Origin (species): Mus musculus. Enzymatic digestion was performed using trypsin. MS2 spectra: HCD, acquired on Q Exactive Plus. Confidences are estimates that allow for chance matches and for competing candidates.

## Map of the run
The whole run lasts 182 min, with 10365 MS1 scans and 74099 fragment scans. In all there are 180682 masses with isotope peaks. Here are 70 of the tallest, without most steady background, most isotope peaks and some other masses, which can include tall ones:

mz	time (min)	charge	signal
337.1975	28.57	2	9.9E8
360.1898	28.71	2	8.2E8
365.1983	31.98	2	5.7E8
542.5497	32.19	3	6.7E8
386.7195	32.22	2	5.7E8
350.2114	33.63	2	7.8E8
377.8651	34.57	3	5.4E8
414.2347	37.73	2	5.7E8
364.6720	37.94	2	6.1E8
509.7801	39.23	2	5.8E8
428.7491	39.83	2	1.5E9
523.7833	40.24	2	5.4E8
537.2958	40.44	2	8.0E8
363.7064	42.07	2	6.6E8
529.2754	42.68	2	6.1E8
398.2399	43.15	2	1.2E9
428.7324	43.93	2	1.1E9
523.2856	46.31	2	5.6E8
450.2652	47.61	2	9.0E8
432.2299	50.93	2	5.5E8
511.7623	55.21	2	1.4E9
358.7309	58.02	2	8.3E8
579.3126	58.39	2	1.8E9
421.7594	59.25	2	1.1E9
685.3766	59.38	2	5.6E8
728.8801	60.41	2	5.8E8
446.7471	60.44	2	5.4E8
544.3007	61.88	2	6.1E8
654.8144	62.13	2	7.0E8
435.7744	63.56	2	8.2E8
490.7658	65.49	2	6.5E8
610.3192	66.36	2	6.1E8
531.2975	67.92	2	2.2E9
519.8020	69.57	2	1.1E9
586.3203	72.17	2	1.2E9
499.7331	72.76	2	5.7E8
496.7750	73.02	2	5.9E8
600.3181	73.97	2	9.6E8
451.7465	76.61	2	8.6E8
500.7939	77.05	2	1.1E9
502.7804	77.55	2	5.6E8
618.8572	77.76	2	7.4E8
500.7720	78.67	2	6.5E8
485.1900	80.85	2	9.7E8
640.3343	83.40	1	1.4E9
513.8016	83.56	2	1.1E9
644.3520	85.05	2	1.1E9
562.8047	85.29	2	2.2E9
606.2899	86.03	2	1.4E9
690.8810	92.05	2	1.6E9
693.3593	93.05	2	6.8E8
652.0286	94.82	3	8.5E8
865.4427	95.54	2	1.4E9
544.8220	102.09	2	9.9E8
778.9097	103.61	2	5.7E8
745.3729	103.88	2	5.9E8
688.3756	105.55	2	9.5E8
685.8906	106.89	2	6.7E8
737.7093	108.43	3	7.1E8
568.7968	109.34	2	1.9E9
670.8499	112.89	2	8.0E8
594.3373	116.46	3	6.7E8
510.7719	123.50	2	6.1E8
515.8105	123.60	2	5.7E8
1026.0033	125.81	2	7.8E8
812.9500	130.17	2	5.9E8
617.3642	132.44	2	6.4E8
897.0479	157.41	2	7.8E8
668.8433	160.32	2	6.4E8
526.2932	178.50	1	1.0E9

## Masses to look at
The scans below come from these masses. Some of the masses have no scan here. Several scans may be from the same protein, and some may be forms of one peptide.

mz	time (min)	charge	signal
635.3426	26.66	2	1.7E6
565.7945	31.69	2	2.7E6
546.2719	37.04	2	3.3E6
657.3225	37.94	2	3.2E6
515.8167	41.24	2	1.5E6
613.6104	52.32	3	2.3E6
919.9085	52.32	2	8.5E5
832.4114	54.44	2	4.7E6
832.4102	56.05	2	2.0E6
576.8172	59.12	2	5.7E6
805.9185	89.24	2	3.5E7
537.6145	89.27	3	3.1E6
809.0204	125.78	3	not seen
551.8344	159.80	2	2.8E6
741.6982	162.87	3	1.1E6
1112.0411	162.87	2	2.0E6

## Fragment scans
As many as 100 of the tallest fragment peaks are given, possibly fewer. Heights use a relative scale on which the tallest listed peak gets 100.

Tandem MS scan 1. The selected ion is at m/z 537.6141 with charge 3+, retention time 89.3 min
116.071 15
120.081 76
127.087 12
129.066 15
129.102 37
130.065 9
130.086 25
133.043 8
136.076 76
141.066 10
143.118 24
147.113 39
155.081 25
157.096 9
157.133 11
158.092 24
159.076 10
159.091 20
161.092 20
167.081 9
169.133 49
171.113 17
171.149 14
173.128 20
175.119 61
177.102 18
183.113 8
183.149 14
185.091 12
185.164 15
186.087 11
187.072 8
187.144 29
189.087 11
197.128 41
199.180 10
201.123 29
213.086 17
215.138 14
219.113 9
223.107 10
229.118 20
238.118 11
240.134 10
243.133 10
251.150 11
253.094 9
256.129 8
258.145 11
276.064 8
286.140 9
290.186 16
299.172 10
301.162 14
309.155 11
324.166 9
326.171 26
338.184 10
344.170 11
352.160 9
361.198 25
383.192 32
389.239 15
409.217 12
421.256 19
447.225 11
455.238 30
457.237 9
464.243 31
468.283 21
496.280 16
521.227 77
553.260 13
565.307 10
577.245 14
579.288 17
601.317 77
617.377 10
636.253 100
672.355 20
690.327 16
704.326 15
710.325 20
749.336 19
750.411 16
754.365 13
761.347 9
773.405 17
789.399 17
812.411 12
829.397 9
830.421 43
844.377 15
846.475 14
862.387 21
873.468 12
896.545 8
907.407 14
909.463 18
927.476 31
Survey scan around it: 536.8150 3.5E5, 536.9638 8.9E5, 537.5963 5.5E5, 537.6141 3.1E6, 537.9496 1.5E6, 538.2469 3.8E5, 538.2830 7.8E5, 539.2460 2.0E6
Matched peaks: y1+ +K 147.113, y3+ +LE 389.239, y5+ +PD 601.317, y5++ 301.162, y6+ +A 672.355, y7+ +T 773.405, y8+ +G 830.421, y9+ +P 927.476, y9++ 464.243, b2+ +TS 189.087, b3+ +P 286.140, y1-H2O+ 129.102, y1-NH3+ 130.086, y8-H2O+ 812.411, y9-H2O+ 909.463, y9-H2O++ 455.238, b6-H2O+ 553.260, a2+ 161.092, a3+ 258.145, PGT-H2O internal 238.118, PGT internal 256.129, PVE internal 326.171, PVEG internal 383.192
Best hit: TSPVEGLPGTAPDLEK 0.99
Protein: Plasma membrane calcium-transporting ATPase 2 (Atp2b2, Q9R0K7)

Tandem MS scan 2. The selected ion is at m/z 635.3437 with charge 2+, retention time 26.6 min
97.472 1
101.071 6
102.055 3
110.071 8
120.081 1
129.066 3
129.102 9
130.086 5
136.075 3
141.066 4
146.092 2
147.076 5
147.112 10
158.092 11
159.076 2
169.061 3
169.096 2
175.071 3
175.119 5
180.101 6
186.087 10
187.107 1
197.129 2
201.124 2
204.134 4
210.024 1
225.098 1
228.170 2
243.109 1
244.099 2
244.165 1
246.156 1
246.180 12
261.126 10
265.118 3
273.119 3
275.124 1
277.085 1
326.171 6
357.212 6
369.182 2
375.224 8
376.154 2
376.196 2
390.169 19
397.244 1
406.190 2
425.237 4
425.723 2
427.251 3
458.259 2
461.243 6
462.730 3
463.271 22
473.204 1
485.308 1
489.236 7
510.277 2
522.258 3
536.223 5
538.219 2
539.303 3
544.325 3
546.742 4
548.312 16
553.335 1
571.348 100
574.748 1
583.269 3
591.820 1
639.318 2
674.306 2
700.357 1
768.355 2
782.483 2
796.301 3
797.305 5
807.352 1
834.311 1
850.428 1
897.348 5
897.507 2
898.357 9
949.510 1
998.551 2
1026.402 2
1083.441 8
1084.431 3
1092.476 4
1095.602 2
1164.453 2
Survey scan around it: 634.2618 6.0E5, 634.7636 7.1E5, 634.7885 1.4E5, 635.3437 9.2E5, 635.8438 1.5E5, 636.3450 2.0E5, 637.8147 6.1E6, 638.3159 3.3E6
Matched peaks: y1+ +K 147.112, y2+ +V 246.180, y6+ 782.483, y7+ +D 897.507, y8+ +T 998.551, y9+ +P 1095.602, y9++ 548.312, y10++ +S 591.820, b2+ +SS 175.071, y1-H2O+ 129.102, y1-NH3+ 130.086, y2-H2O+ 228.170, y9-H2O++ 539.303, a2+ 147.076, immonium H 110.071
Best hit: SSPTDKH(+57.02)TLVK 0.45; SSPTDK(+57.02)HTLVK 0.30
These differ only in where the modification sits.
Protein: Plasma membrane calcium-transporting ATPase 2 (Atp2b2, Q9R0K7) (or a close relative), if the peptide is right

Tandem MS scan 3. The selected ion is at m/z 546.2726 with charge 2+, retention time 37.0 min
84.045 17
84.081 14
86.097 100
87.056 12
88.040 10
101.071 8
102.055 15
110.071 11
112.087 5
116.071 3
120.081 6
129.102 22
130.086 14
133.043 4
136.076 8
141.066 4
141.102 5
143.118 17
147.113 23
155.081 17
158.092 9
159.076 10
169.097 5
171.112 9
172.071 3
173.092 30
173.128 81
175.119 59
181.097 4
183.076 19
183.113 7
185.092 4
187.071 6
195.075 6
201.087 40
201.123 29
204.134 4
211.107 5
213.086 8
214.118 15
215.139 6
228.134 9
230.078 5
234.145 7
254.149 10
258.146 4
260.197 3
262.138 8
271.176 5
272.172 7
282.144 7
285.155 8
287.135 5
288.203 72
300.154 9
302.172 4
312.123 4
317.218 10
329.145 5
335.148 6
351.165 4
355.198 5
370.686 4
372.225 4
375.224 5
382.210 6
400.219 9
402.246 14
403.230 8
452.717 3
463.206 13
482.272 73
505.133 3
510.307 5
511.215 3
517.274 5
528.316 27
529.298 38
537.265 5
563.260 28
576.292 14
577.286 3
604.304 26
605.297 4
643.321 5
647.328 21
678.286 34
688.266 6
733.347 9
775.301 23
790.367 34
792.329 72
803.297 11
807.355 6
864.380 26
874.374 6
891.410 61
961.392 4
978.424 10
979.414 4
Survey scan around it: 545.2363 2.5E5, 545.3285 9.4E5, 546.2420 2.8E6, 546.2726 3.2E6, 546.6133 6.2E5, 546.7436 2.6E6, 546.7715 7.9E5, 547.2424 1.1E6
Matched peaks: y1+ +R 175.119, y3+ +QV 402.246, y4+ +D 517.274, y5+ +S 604.304, y6+ +E 733.347, y7+ +G 790.367, y8+ +T 891.410, b2+ +SL 201.123, b3+ +T 302.172, y1-NH3+ 158.092, b2-H2O+ 183.113, a2+ 173.128, prec-H2O++ 537.265, immonium E-H2O 84.045, immonium L/I 86.097, immonium D 88.040, immonium Q 101.071, immonium E 102.055, immonium R-NH3 112.087
Best hit: SLTGESDQVR 0.99
Protein: Plasma membrane calcium-transporting ATPase 2 (Atp2b2, Q9R0K7)

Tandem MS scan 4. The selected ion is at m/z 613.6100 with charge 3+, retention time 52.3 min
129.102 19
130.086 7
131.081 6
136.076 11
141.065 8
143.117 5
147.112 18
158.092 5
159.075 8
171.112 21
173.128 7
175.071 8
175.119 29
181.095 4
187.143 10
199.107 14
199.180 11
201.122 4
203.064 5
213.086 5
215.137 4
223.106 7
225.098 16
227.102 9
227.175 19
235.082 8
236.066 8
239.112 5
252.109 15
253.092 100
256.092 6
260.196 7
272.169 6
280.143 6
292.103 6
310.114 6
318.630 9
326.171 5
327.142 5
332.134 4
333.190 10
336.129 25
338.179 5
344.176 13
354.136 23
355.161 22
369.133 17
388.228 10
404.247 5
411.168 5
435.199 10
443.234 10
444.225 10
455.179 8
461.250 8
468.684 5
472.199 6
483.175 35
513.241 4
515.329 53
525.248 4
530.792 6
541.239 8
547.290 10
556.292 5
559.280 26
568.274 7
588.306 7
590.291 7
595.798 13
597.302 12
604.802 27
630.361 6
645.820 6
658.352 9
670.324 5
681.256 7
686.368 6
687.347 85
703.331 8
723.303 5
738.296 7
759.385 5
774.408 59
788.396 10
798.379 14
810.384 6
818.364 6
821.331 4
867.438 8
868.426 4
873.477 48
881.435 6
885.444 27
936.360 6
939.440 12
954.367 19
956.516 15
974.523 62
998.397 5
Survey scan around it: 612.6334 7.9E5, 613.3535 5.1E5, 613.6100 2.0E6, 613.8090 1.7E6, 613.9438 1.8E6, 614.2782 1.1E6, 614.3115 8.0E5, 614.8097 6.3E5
Matched peaks: y1+ +K 147.112, y2+ +W 333.190, y3+ +Q 461.250, y4+ +E 590.291, y5+ +P 687.347, y5++ 344.176, y6+ +T 788.396, y7+ +P 885.444, b3+ +C(+57.02)AH 369.133, b4+ +N 483.175, b7+ +PTG 738.296, b9+ +TD 954.367, y1-H2O+ 129.102, y1-NH3+ 130.086, y3-NH3+ 444.225, y5-NH3+ 670.324, y7-H2O+ 867.438, y7-NH3+ 868.426, b6-H2O++ 332.134, b8-H2O+ 821.331, b8-H2O++ 411.168, b9-H2O+ 936.360, b9-H2O++ 468.684, a4+ 455.179, PEQ internal 355.161, PTGTD internal 472.199, PEQW internal 541.239
Best hit: C(+57.02)AHNPTGTDPTPEQWK 0.99
Protein: Aspartate aminotransferase, cytoplasmic (Got1, P05201)

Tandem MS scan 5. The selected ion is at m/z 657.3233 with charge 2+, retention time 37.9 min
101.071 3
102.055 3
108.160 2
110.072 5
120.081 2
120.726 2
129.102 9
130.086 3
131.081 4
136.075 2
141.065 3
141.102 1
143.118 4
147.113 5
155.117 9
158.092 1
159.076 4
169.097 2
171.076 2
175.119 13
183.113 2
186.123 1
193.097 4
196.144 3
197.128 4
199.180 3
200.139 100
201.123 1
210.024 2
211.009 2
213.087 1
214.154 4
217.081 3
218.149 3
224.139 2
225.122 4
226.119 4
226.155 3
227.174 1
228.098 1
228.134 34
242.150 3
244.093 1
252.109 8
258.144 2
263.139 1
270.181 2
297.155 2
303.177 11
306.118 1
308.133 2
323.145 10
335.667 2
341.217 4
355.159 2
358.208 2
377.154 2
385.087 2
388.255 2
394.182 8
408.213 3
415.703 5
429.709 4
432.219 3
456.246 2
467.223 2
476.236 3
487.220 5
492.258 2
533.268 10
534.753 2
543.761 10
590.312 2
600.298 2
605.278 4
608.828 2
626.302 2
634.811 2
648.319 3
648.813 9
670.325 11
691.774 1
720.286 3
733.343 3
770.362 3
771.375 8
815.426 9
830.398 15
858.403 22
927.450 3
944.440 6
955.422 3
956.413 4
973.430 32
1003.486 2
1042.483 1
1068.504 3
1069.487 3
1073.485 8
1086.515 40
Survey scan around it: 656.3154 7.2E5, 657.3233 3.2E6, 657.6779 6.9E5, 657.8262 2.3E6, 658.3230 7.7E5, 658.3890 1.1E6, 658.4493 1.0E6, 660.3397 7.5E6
Matched peaks: y1+ +R 175.119, y2+ +Q 303.177, y3+ +E 432.219, y4+ +T 533.268, y5+ +H 670.325, y5++ 335.667, y6+ +T 771.375, y7+ +S 858.403, y7++ 429.709, y8+ +D 973.430, y8++ 487.220, y9+ +I 1086.515, y9++ 543.761, y10++ +I 600.298, b2+ +(+57.02)-GI 228.134, b3+ +I 341.217, b4+ +D 456.246, y1-NH3+ 158.092, y8-H2O+ 955.422, y8-NH3+ 956.413, y9-H2O+ 1068.504, y9-NH3+ 1069.487, y9-H2O++ 534.753, a2+ 200.139, prec-H2O++ 648.319, prec-NH3++ 648.813, II-CO internal 199.180, II internal 227.174, immonium Q 101.071, immonium E 102.055, immonium H 110.072
Best hit: (+57.02)-GIIDSTHTEQR 0.75
Protein: Plasma membrane calcium-transporting ATPase 2 (Atp2b2, Q9R0K7), if the peptide is right

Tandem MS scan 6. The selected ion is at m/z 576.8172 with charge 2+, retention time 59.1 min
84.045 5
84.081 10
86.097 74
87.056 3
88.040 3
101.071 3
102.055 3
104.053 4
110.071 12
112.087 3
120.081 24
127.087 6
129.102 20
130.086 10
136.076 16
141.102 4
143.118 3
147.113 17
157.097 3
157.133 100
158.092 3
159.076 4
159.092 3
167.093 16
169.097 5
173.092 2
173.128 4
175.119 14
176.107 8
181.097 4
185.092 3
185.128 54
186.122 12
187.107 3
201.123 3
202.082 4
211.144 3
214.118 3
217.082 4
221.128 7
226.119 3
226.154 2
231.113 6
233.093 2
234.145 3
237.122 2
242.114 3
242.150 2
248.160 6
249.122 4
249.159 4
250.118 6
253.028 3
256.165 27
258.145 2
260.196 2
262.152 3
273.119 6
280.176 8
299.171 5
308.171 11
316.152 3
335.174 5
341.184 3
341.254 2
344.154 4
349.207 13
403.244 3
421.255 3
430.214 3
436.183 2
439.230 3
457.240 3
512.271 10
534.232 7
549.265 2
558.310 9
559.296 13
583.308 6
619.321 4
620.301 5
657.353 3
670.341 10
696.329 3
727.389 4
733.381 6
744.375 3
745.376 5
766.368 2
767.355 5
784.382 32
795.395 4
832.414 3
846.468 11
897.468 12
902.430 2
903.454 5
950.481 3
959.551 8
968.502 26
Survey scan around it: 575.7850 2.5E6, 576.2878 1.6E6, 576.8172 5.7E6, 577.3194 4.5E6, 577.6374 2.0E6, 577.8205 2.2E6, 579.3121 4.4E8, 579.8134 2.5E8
Matched peaks: y1+ +K 147.113, y2+ +T 248.160, y3+ +T 349.207, y4+ +Y 512.271, y5+ +A 583.308, y6+ +S 670.341, y7+ +N 784.382, y8+ +I 897.468, y9+ +A 968.502, b2+ +AI 185.128, b3+ +A 256.165, y1-H2O+ 129.102, y1-NH3+ 130.086, y7-H2O+ 766.368, y7-NH3+ 767.355, a2+ 157.133, SA internal 159.076, NS internal 202.082, NSA internal 273.119, AIN internal 299.171, NSAY internal 436.183, immonium K-NH3 84.081, immonium L/I 86.097, immonium N 87.056, immonium Y 136.076
Best hit: AIAINSAYTTK 0.99
Protein: Plasma membrane calcium-transporting ATPase 2 (Atp2b2, Q9R0K7)

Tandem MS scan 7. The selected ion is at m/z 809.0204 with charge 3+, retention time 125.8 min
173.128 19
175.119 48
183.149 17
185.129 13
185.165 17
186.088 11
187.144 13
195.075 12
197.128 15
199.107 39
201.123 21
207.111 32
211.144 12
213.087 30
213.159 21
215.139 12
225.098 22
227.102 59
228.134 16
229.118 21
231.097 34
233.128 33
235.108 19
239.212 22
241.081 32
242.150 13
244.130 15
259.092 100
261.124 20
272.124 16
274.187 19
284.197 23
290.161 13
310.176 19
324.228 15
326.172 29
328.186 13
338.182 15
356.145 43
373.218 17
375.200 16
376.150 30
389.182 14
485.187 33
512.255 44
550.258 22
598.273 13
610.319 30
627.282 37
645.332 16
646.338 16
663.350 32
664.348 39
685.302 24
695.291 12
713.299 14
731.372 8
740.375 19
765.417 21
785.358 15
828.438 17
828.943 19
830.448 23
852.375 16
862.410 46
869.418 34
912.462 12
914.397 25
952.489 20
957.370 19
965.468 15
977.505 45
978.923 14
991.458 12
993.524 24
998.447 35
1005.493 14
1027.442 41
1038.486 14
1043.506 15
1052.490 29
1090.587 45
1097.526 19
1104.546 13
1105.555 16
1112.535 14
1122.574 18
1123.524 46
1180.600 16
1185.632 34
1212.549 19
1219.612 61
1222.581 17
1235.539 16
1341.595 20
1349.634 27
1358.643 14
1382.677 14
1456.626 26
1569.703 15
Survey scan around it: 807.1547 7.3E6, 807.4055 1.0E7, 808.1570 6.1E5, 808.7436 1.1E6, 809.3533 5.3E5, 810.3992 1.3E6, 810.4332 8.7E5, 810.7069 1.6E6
Matched peaks: y1+ +R 175.119, y3+ +AE 375.200, y4+ +H 512.255, y5+ +D 627.282, y6+ +I 740.375, y7+ +E 869.418, y8+ +E 998.447, y9+ +V 1097.526, y10+ +D 1212.549, y11+ +E 1341.595, y12+ +N(+0.98) 1456.626, y13+ +L 1569.703, y13++ 785.358, y15++ +EE 914.397, y16++ +E 978.923, y17++ +P 1027.442, y17+++ 685.302, b2+ +EE 259.092, b5+ +IPE 598.273, y7-NH3+ 852.375, b2-H2O+ 241.081, a2+ 231.097, PEE internal 356.145, PEEE internal 485.187, PEEELN(+0.98) internal 713.299
Best hit: EEIPEEELN(+0.98)EDVEEIDHAER 0.99
Protein: Plasma membrane calcium-transporting ATPase 2 (Atp2b2, Q9R0K7)

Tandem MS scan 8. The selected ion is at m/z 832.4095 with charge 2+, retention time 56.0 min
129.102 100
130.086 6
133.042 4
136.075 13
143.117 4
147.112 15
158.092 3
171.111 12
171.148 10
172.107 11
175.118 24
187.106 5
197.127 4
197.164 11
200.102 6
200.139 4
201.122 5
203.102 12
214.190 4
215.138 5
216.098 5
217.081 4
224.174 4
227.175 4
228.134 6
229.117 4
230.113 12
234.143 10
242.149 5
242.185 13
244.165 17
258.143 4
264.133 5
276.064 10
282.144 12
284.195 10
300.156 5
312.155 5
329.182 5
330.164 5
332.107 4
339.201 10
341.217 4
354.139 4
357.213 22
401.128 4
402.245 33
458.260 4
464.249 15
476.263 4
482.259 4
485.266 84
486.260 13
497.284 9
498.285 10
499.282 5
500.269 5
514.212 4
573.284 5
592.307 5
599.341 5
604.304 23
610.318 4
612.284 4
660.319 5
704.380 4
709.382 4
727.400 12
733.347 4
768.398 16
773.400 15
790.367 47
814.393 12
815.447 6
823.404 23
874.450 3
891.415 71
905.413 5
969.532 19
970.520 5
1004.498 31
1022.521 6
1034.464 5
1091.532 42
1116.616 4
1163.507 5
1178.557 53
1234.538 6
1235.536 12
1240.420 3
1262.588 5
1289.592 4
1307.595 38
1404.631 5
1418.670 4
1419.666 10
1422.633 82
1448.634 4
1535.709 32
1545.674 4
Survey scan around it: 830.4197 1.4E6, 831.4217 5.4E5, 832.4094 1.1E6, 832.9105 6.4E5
Compared with scan 3, the neutral mass is about 572.27 Da heavier. The peaks in common include that scan's y1+, y3+, y5+, y6+, y7+ and y8+. Shifted by that mass: that scan's b2+ to 773.400 (b7+ here), b3+ to 874.450 (b8+ here).
Matched peaks: y1+ +R 175.118, y3+ +QV 402.245, y5+ +SD 604.304, y6+ +E 733.347, y7+ +G 790.367, y8+ +T 891.415, y9+ +L 1004.498, y10+ +S 1091.532, y11+ +S 1178.557, y12+ +E 1307.595, y13+ +D 1422.633, y14+ +I 1535.709, b2+ +KI 242.185, b3+ +D 357.213, b4+ +E 486.260, b5+ +S 573.284, b6+ +S 660.319, b7+ +L 773.400, b8+ +T 874.450, y1-NH3+ 158.092, y12-H2O+ 1289.592, y13-H2O+ 1404.631, b2-H2O+ 224.174, b3-H2O+ 339.201, a2+ 214.190, a4+ 458.260, prec-H2O++ 823.404, LT-H2O internal 197.127, QV-CO internal 200.139, SL internal 201.122, LT internal 215.138, ES internal 217.081, QV internal 228.134, ID internal 229.117, DES internal 332.107
Best hit: KIDESSLTGESDQVR 0.99
Protein: Plasma membrane calcium-transporting ATPase 2 (Atp2b2, Q9R0K7)

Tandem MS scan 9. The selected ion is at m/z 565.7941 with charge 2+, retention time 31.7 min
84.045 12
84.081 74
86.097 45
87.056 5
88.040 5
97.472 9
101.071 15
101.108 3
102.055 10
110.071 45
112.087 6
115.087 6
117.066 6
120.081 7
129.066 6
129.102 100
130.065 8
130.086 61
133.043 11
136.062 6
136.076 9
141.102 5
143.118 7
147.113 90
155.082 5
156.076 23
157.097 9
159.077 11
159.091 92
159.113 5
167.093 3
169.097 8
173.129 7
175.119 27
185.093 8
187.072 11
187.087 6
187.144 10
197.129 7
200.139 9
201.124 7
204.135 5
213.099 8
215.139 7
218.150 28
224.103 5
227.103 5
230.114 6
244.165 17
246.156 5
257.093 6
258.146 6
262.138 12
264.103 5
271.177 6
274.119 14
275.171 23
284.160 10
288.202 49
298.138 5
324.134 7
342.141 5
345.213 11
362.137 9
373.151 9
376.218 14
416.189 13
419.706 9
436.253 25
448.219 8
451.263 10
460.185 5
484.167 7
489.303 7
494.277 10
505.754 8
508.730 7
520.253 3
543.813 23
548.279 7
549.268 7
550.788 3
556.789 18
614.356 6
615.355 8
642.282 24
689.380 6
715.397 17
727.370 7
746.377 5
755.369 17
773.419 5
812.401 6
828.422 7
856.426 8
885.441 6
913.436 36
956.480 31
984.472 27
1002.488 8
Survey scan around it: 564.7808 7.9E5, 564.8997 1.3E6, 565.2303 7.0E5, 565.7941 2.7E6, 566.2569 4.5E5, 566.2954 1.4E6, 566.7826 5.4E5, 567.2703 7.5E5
Matched peaks: y1+ +K 147.113, y2+ +Q 275.171, y3+ +T 376.218, y4+ +L 489.303, b6+ 642.282, b7+ +L 755.369, b8+ +T 856.426, b9+ +Q 984.472, y1-H2O+ 129.102, y1-NH3+ 130.086, y2-NH3+ 258.146, a1+ 101.071, a7+ 727.370, a8+ 828.422, a9+ 956.480, prec-H2O++ 556.789, immonium Q-NH3 84.045, immonium K-NH3 84.081, immonium L/I 86.097, immonium N 87.056, immonium K 101.108
Best hit: QSNPSQLTQK 0.85
Protein: Uncharacterized protein KIAA0825 homolog (Q3UPC7)

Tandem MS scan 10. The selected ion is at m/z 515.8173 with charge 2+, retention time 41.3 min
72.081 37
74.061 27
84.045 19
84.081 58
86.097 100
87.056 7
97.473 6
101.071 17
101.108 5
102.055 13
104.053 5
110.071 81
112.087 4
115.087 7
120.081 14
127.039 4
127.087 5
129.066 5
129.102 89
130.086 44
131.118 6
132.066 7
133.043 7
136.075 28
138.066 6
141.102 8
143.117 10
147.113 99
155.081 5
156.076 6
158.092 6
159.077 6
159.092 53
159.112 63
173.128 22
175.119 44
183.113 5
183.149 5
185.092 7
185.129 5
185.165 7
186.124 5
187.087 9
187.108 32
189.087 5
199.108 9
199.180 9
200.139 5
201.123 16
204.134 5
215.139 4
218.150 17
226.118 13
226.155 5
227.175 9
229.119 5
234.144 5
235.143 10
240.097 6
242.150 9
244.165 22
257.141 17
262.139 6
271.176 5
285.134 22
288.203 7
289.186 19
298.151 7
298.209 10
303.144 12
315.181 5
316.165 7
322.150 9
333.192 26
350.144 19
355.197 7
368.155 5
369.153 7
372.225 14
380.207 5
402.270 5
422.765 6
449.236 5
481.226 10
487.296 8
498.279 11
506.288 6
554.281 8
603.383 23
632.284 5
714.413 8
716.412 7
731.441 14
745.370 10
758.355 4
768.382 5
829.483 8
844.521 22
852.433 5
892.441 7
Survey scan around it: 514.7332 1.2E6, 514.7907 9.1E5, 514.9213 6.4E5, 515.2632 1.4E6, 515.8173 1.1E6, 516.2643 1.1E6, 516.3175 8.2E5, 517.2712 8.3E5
Matched peaks: y1+ +K 147.113, y5+ 603.383, y6+ +Q 731.441, y7+ +L 844.521, y7++ 422.765, b2+ +SV 187.108, y1-H2O+ 129.102, y1-NH3+ 130.086, y6-NH3+ 714.413, a2+ 159.112, immonium V 72.081, immonium T 74.061, immonium Q-NH3 84.045, immonium K-NH3 84.081, immonium L/I 86.097, immonium Q 101.071, immonium K 101.108
Best hit: SVLQGK(+57.02)LTK 0.55
Protein: Plasma membrane calcium-transporting ATPase 2 (Atp2b2, Q9R0K7) (or a close relative), if the peptide is right

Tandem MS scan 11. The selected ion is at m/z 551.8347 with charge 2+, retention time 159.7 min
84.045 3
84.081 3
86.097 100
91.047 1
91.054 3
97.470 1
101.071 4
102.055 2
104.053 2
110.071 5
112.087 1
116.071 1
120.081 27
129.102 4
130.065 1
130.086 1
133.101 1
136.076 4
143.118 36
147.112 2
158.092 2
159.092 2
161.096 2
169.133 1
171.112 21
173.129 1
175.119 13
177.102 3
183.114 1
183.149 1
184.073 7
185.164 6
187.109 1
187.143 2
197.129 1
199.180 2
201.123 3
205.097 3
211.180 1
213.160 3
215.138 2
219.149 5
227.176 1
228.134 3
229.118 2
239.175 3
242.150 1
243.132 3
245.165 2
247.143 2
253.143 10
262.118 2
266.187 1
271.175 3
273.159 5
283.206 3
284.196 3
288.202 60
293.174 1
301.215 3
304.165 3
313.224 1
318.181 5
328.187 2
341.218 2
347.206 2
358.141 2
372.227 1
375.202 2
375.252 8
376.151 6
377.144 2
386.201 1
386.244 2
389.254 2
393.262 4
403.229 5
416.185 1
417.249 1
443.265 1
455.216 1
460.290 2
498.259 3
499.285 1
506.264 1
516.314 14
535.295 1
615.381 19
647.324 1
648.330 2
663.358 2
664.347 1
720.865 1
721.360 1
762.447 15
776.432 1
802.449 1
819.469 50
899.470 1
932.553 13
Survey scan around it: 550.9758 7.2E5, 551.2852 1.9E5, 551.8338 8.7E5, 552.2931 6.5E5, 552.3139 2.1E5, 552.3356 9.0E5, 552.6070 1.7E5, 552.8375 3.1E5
Matched peaks: y1+ +R 175.119, y2+ +L 288.202, y3+ +D 403.229, y4+ +L 516.314, y5+ +V 615.381, y6+ +F 762.447, y7+ +G 819.469, y8+ +L 932.553, b2+ +GL 171.112, b3+ +L 284.196, b4+ +G 341.218, y1-NH3+ 158.092, y2-NH3+ 271.175, y3-NH3+ 386.201, y4-NH3+ 499.285, y7-NH3+ 802.449, b3-H2O+ 266.187, a2+ 143.118, a4+ 313.224, GF-CO internal 177.102, VL-CO internal 185.164, LL-CO internal 199.180, LD-CO internal 201.123, GF internal 205.097, VL internal 213.160, FV-CO internal 219.149, LL internal 227.176, LD internal 229.118, FV internal 247.143, GFV internal 304.165, LGF internal 318.181, VLD internal 328.187, LGFV internal 417.249, immonium L/I 86.097, immonium R-NH3 112.087, immonium F 120.081
Best hit: GLLGFVLDLR 0.99
Protein: Plasma membrane calcium-transporting ATPase 2 (Atp2b2, Q9R0K7)

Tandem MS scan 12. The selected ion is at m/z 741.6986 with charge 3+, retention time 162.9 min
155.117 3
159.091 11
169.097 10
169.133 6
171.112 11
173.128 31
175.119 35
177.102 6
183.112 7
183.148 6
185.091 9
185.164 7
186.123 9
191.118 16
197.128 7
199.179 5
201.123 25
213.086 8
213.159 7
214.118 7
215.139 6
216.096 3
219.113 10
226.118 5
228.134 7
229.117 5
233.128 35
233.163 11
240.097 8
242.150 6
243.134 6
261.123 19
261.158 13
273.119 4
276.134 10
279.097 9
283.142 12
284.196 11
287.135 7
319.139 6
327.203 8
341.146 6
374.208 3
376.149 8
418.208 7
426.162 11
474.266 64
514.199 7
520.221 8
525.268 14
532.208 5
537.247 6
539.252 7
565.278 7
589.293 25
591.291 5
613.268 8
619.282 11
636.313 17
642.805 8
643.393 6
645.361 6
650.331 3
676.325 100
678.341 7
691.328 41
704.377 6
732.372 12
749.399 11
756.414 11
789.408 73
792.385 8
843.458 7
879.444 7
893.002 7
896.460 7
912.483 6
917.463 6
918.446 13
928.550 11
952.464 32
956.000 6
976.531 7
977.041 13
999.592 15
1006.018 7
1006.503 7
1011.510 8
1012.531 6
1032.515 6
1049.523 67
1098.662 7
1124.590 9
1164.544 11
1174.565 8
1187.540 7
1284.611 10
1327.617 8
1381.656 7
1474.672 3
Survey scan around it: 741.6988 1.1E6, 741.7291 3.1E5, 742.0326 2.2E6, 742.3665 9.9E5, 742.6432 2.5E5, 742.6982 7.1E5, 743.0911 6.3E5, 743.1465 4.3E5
Matched peaks: y1+ +R 175.119, y4+ +GIE 474.266, y5+ +D 589.293, y6+ +S 676.325, y7+ +L 789.408, y8+ +Y 952.464, y9+ +P 1049.523, y9++ 525.268, y10+ +D 1164.544, y11+ +Y 1327.617, y12+ +F 1474.672, b2+ +AF 219.113, b3+ +G 276.134, b5+ +FN 537.247, b6+ +V 636.313, b7+ +L 749.399, b8+ +F 896.460, b10+ +YD 1174.565, y2-NH3+ 287.135, b5-NH3+ 520.221, b6-NH3+ 619.282, b7-NH3+ 732.372, b8-NH3+ 879.444, a2+ 191.118, GI internal 171.112, LS-CO internal 173.128, LS-H2O internal 183.112, DP-CO internal 185.091, VL-CO internal 185.164, NV-CO internal 186.123, LS internal 201.123, DP internal 213.086, VL internal 213.159, NV internal 214.118, IE-CO internal 215.139, PY-CO internal 233.128, LF-CO internal 233.163, IE internal 243.134, PY internal 261.123, LF internal 261.158, YD internal 279.097, GFN internal 319.139, NVL internal 327.203, PYL internal 374.208, YDP internal 376.149, GFNV internal 418.208, FYD internal 426.162, LFYD internal 539.252
Best hit: AFGFNVLFYDPYLSDGIER 0.99
Protein: C-terminal-binding protein 1 (Ctbp1, O88712)

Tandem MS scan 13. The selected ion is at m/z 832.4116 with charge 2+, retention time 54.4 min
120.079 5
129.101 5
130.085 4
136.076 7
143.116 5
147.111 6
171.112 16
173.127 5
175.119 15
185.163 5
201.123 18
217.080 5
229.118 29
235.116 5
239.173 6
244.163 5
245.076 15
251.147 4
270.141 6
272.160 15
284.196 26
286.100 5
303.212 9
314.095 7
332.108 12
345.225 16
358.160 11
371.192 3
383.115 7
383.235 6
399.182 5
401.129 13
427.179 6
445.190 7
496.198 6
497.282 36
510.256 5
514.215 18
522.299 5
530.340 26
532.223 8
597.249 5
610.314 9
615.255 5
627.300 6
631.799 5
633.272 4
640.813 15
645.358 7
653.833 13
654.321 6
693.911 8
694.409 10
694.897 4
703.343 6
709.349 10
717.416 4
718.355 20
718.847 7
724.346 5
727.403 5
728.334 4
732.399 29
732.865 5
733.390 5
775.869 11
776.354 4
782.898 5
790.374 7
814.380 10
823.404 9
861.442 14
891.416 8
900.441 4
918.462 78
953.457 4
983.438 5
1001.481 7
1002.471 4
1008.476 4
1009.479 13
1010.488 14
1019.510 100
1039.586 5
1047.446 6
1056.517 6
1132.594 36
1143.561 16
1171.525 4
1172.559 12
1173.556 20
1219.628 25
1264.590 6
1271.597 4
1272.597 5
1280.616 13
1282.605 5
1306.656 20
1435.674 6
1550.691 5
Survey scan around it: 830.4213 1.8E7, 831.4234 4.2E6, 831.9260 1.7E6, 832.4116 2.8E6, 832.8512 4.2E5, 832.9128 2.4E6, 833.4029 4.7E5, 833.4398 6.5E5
Matched peaks: y1+ +K 147.111, y2+ +R 303.212, y4+ +QV 530.340, y6+ +SD 732.399, y7+ +E 861.442, y8+ +G 918.462, y9+ +T 1019.510, y9++ 510.256, y10+ +L 1132.594, y11+ +S 1219.628, y11++ 610.314, y12+ +S 1306.656, y12++ 653.833, y13++ +E 718.355, y14++ +D 775.869, b2+ +ID 229.118, b3+ +E 358.160, b4+ +S 445.190, b5+ +S 532.223, y1-H2O+ 129.101, y1-NH3+ 130.085, y13-H2O++ 709.349, b4-H2O+ 427.179, b5-H2O+ 514.215, b6-H2O+ 627.300, a2+ 201.123, prec-H2O++ 823.404, ES internal 217.080, DE internal 245.076, DES-H2O internal 314.095, DES internal 332.108
Best hit: IDESSLTGESDQVRK 0.99
Protein: Plasma membrane calcium-transporting ATPase 2 (Atp2b2, Q9R0K7)
Further peaks fit a co-eluting peptide: TVAIHSDVDASSVHVK (2+, m/z 832.94): b3+ 272.160, b5+ 522.299, y7+ 727.403, y11+ 1143.561, y12+ 1280.616

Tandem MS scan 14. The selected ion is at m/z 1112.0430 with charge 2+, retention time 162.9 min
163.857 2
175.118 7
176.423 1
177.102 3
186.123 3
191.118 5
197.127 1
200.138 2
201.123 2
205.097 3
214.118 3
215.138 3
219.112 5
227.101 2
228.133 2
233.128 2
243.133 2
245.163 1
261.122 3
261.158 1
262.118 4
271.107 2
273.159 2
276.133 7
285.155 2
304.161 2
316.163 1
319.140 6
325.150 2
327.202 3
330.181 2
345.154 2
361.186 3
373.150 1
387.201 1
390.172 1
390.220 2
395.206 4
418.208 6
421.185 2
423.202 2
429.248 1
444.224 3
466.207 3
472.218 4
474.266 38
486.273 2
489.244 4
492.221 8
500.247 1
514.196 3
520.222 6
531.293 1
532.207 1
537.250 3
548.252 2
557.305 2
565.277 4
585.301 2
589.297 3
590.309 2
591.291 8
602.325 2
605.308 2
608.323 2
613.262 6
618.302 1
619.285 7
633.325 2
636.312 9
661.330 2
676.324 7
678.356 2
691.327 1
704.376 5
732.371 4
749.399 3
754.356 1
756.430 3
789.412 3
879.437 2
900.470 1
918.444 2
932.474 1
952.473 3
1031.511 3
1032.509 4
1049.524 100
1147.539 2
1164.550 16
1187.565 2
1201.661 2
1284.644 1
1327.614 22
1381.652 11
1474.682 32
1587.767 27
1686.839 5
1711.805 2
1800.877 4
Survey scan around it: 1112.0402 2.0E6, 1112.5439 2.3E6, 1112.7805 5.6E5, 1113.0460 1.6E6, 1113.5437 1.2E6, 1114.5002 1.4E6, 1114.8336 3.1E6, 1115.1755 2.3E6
Same neutral mass as scan 12, at another charge and at about the same time. The peaks in common include scan 12's y5+, y6+, y7+, y8+, y9+, y10+, y11+ and y12+.
Matched peaks: y1+ +R 175.118, y2+ +E 304.161, y4+ +GI 474.266, y5+ +D 589.297, y6+ +S 676.324, y7+ +L 789.412, y8+ +Y 952.473, y9+ +P 1049.524, y10+ +D 1164.550, y11+ +Y 1327.614, y12+ +F 1474.682, y13+ +L 1587.767, y14+ +V 1686.839, y15+ +N 1800.877, b2+ +AF 219.112, b3+ +G 276.133, b4+ +F 423.202, b5+ +N 537.250, b6+ +V 636.312, b7+ +L 749.399, y9-H2O+ 1031.511, b5-NH3+ 520.222, b6-H2O+ 618.302, b6-NH3+ 619.285, b7-NH3+ 732.371, b8-NH3+ 879.437, a2+ 191.118, a4+ 395.206, FG-CO internal 177.102, NV-CO internal 186.123, LS internal 201.123, FG internal 205.097, NV internal 214.118, IE-CO internal 215.138, PY-CO internal 233.128, IE internal 243.133, PY internal 261.122, LF internal 261.158, FN internal 262.118, GFN internal 319.140, NVL internal 327.202, FNV internal 361.186, GFNV internal 418.208, FGFN internal 466.207
Best hit: AFGFNVLFYDPYLSDGIER 0.99
Protein: C-terminal-binding protein 1 (Ctbp1, O88712)

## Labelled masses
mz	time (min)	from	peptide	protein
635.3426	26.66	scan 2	SSPTDKH(+57.02)TLVK (only a guess)	Atp2b2 (or a close relative), if the peptide is right
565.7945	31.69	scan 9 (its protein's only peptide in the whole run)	QSNPSQLTQK	Uncharacterized protein KIAA0825 homolog (Q3UPC7) (rests on one peptide)
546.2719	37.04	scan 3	SLTGESDQVR	Atp2b2
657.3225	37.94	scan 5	(+57.02)-GIIDSTHTEQR (uncertain)	Atp2b2, if the peptide is right
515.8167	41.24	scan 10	SVLQGK(+57.02)LTK (uncertain)	Atp2b2 (or a close relative), if the peptide is right
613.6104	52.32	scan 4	C(+57.02)AHNPTGTDPTPEQWK	Got1
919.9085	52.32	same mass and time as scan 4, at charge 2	C(+57.02)AHNPTGTDPTPEQWK	Got1
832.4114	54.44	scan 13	IDESSLTGESDQVRK	Atp2b2
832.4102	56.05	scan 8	KIDESSLTGESDQVR	Atp2b2
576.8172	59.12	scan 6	AIAINSAYTTK	Atp2b2
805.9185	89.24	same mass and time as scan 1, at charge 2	TSPVEGLPGTAPDLEK	Atp2b2
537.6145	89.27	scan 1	TSPVEGLPGTAPDLEK	Atp2b2
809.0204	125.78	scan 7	EEIPEEELN(+0.98)EDVEEIDHAER	Atp2b2
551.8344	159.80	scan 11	GLLGFVLDLR	Atp2b2
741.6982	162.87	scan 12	AFGFNVLFYDPYLSDGIER	Ctbp1
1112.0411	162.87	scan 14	AFGFNVLFYDPYLSDGIER	Ctbp1

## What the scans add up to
- Scans 1, 3, 6, 7, 8, 11 and 13: 7 peptides of Plasma membrane calcium-transporting ATPase 2 (Atp2b2, Q9R0K7). These scans cover residues 62-77, 235-250, 496-506, 527-536 and 1057-1076 of its 1198 residues. Scans 2, 5 and 10 may belong here too.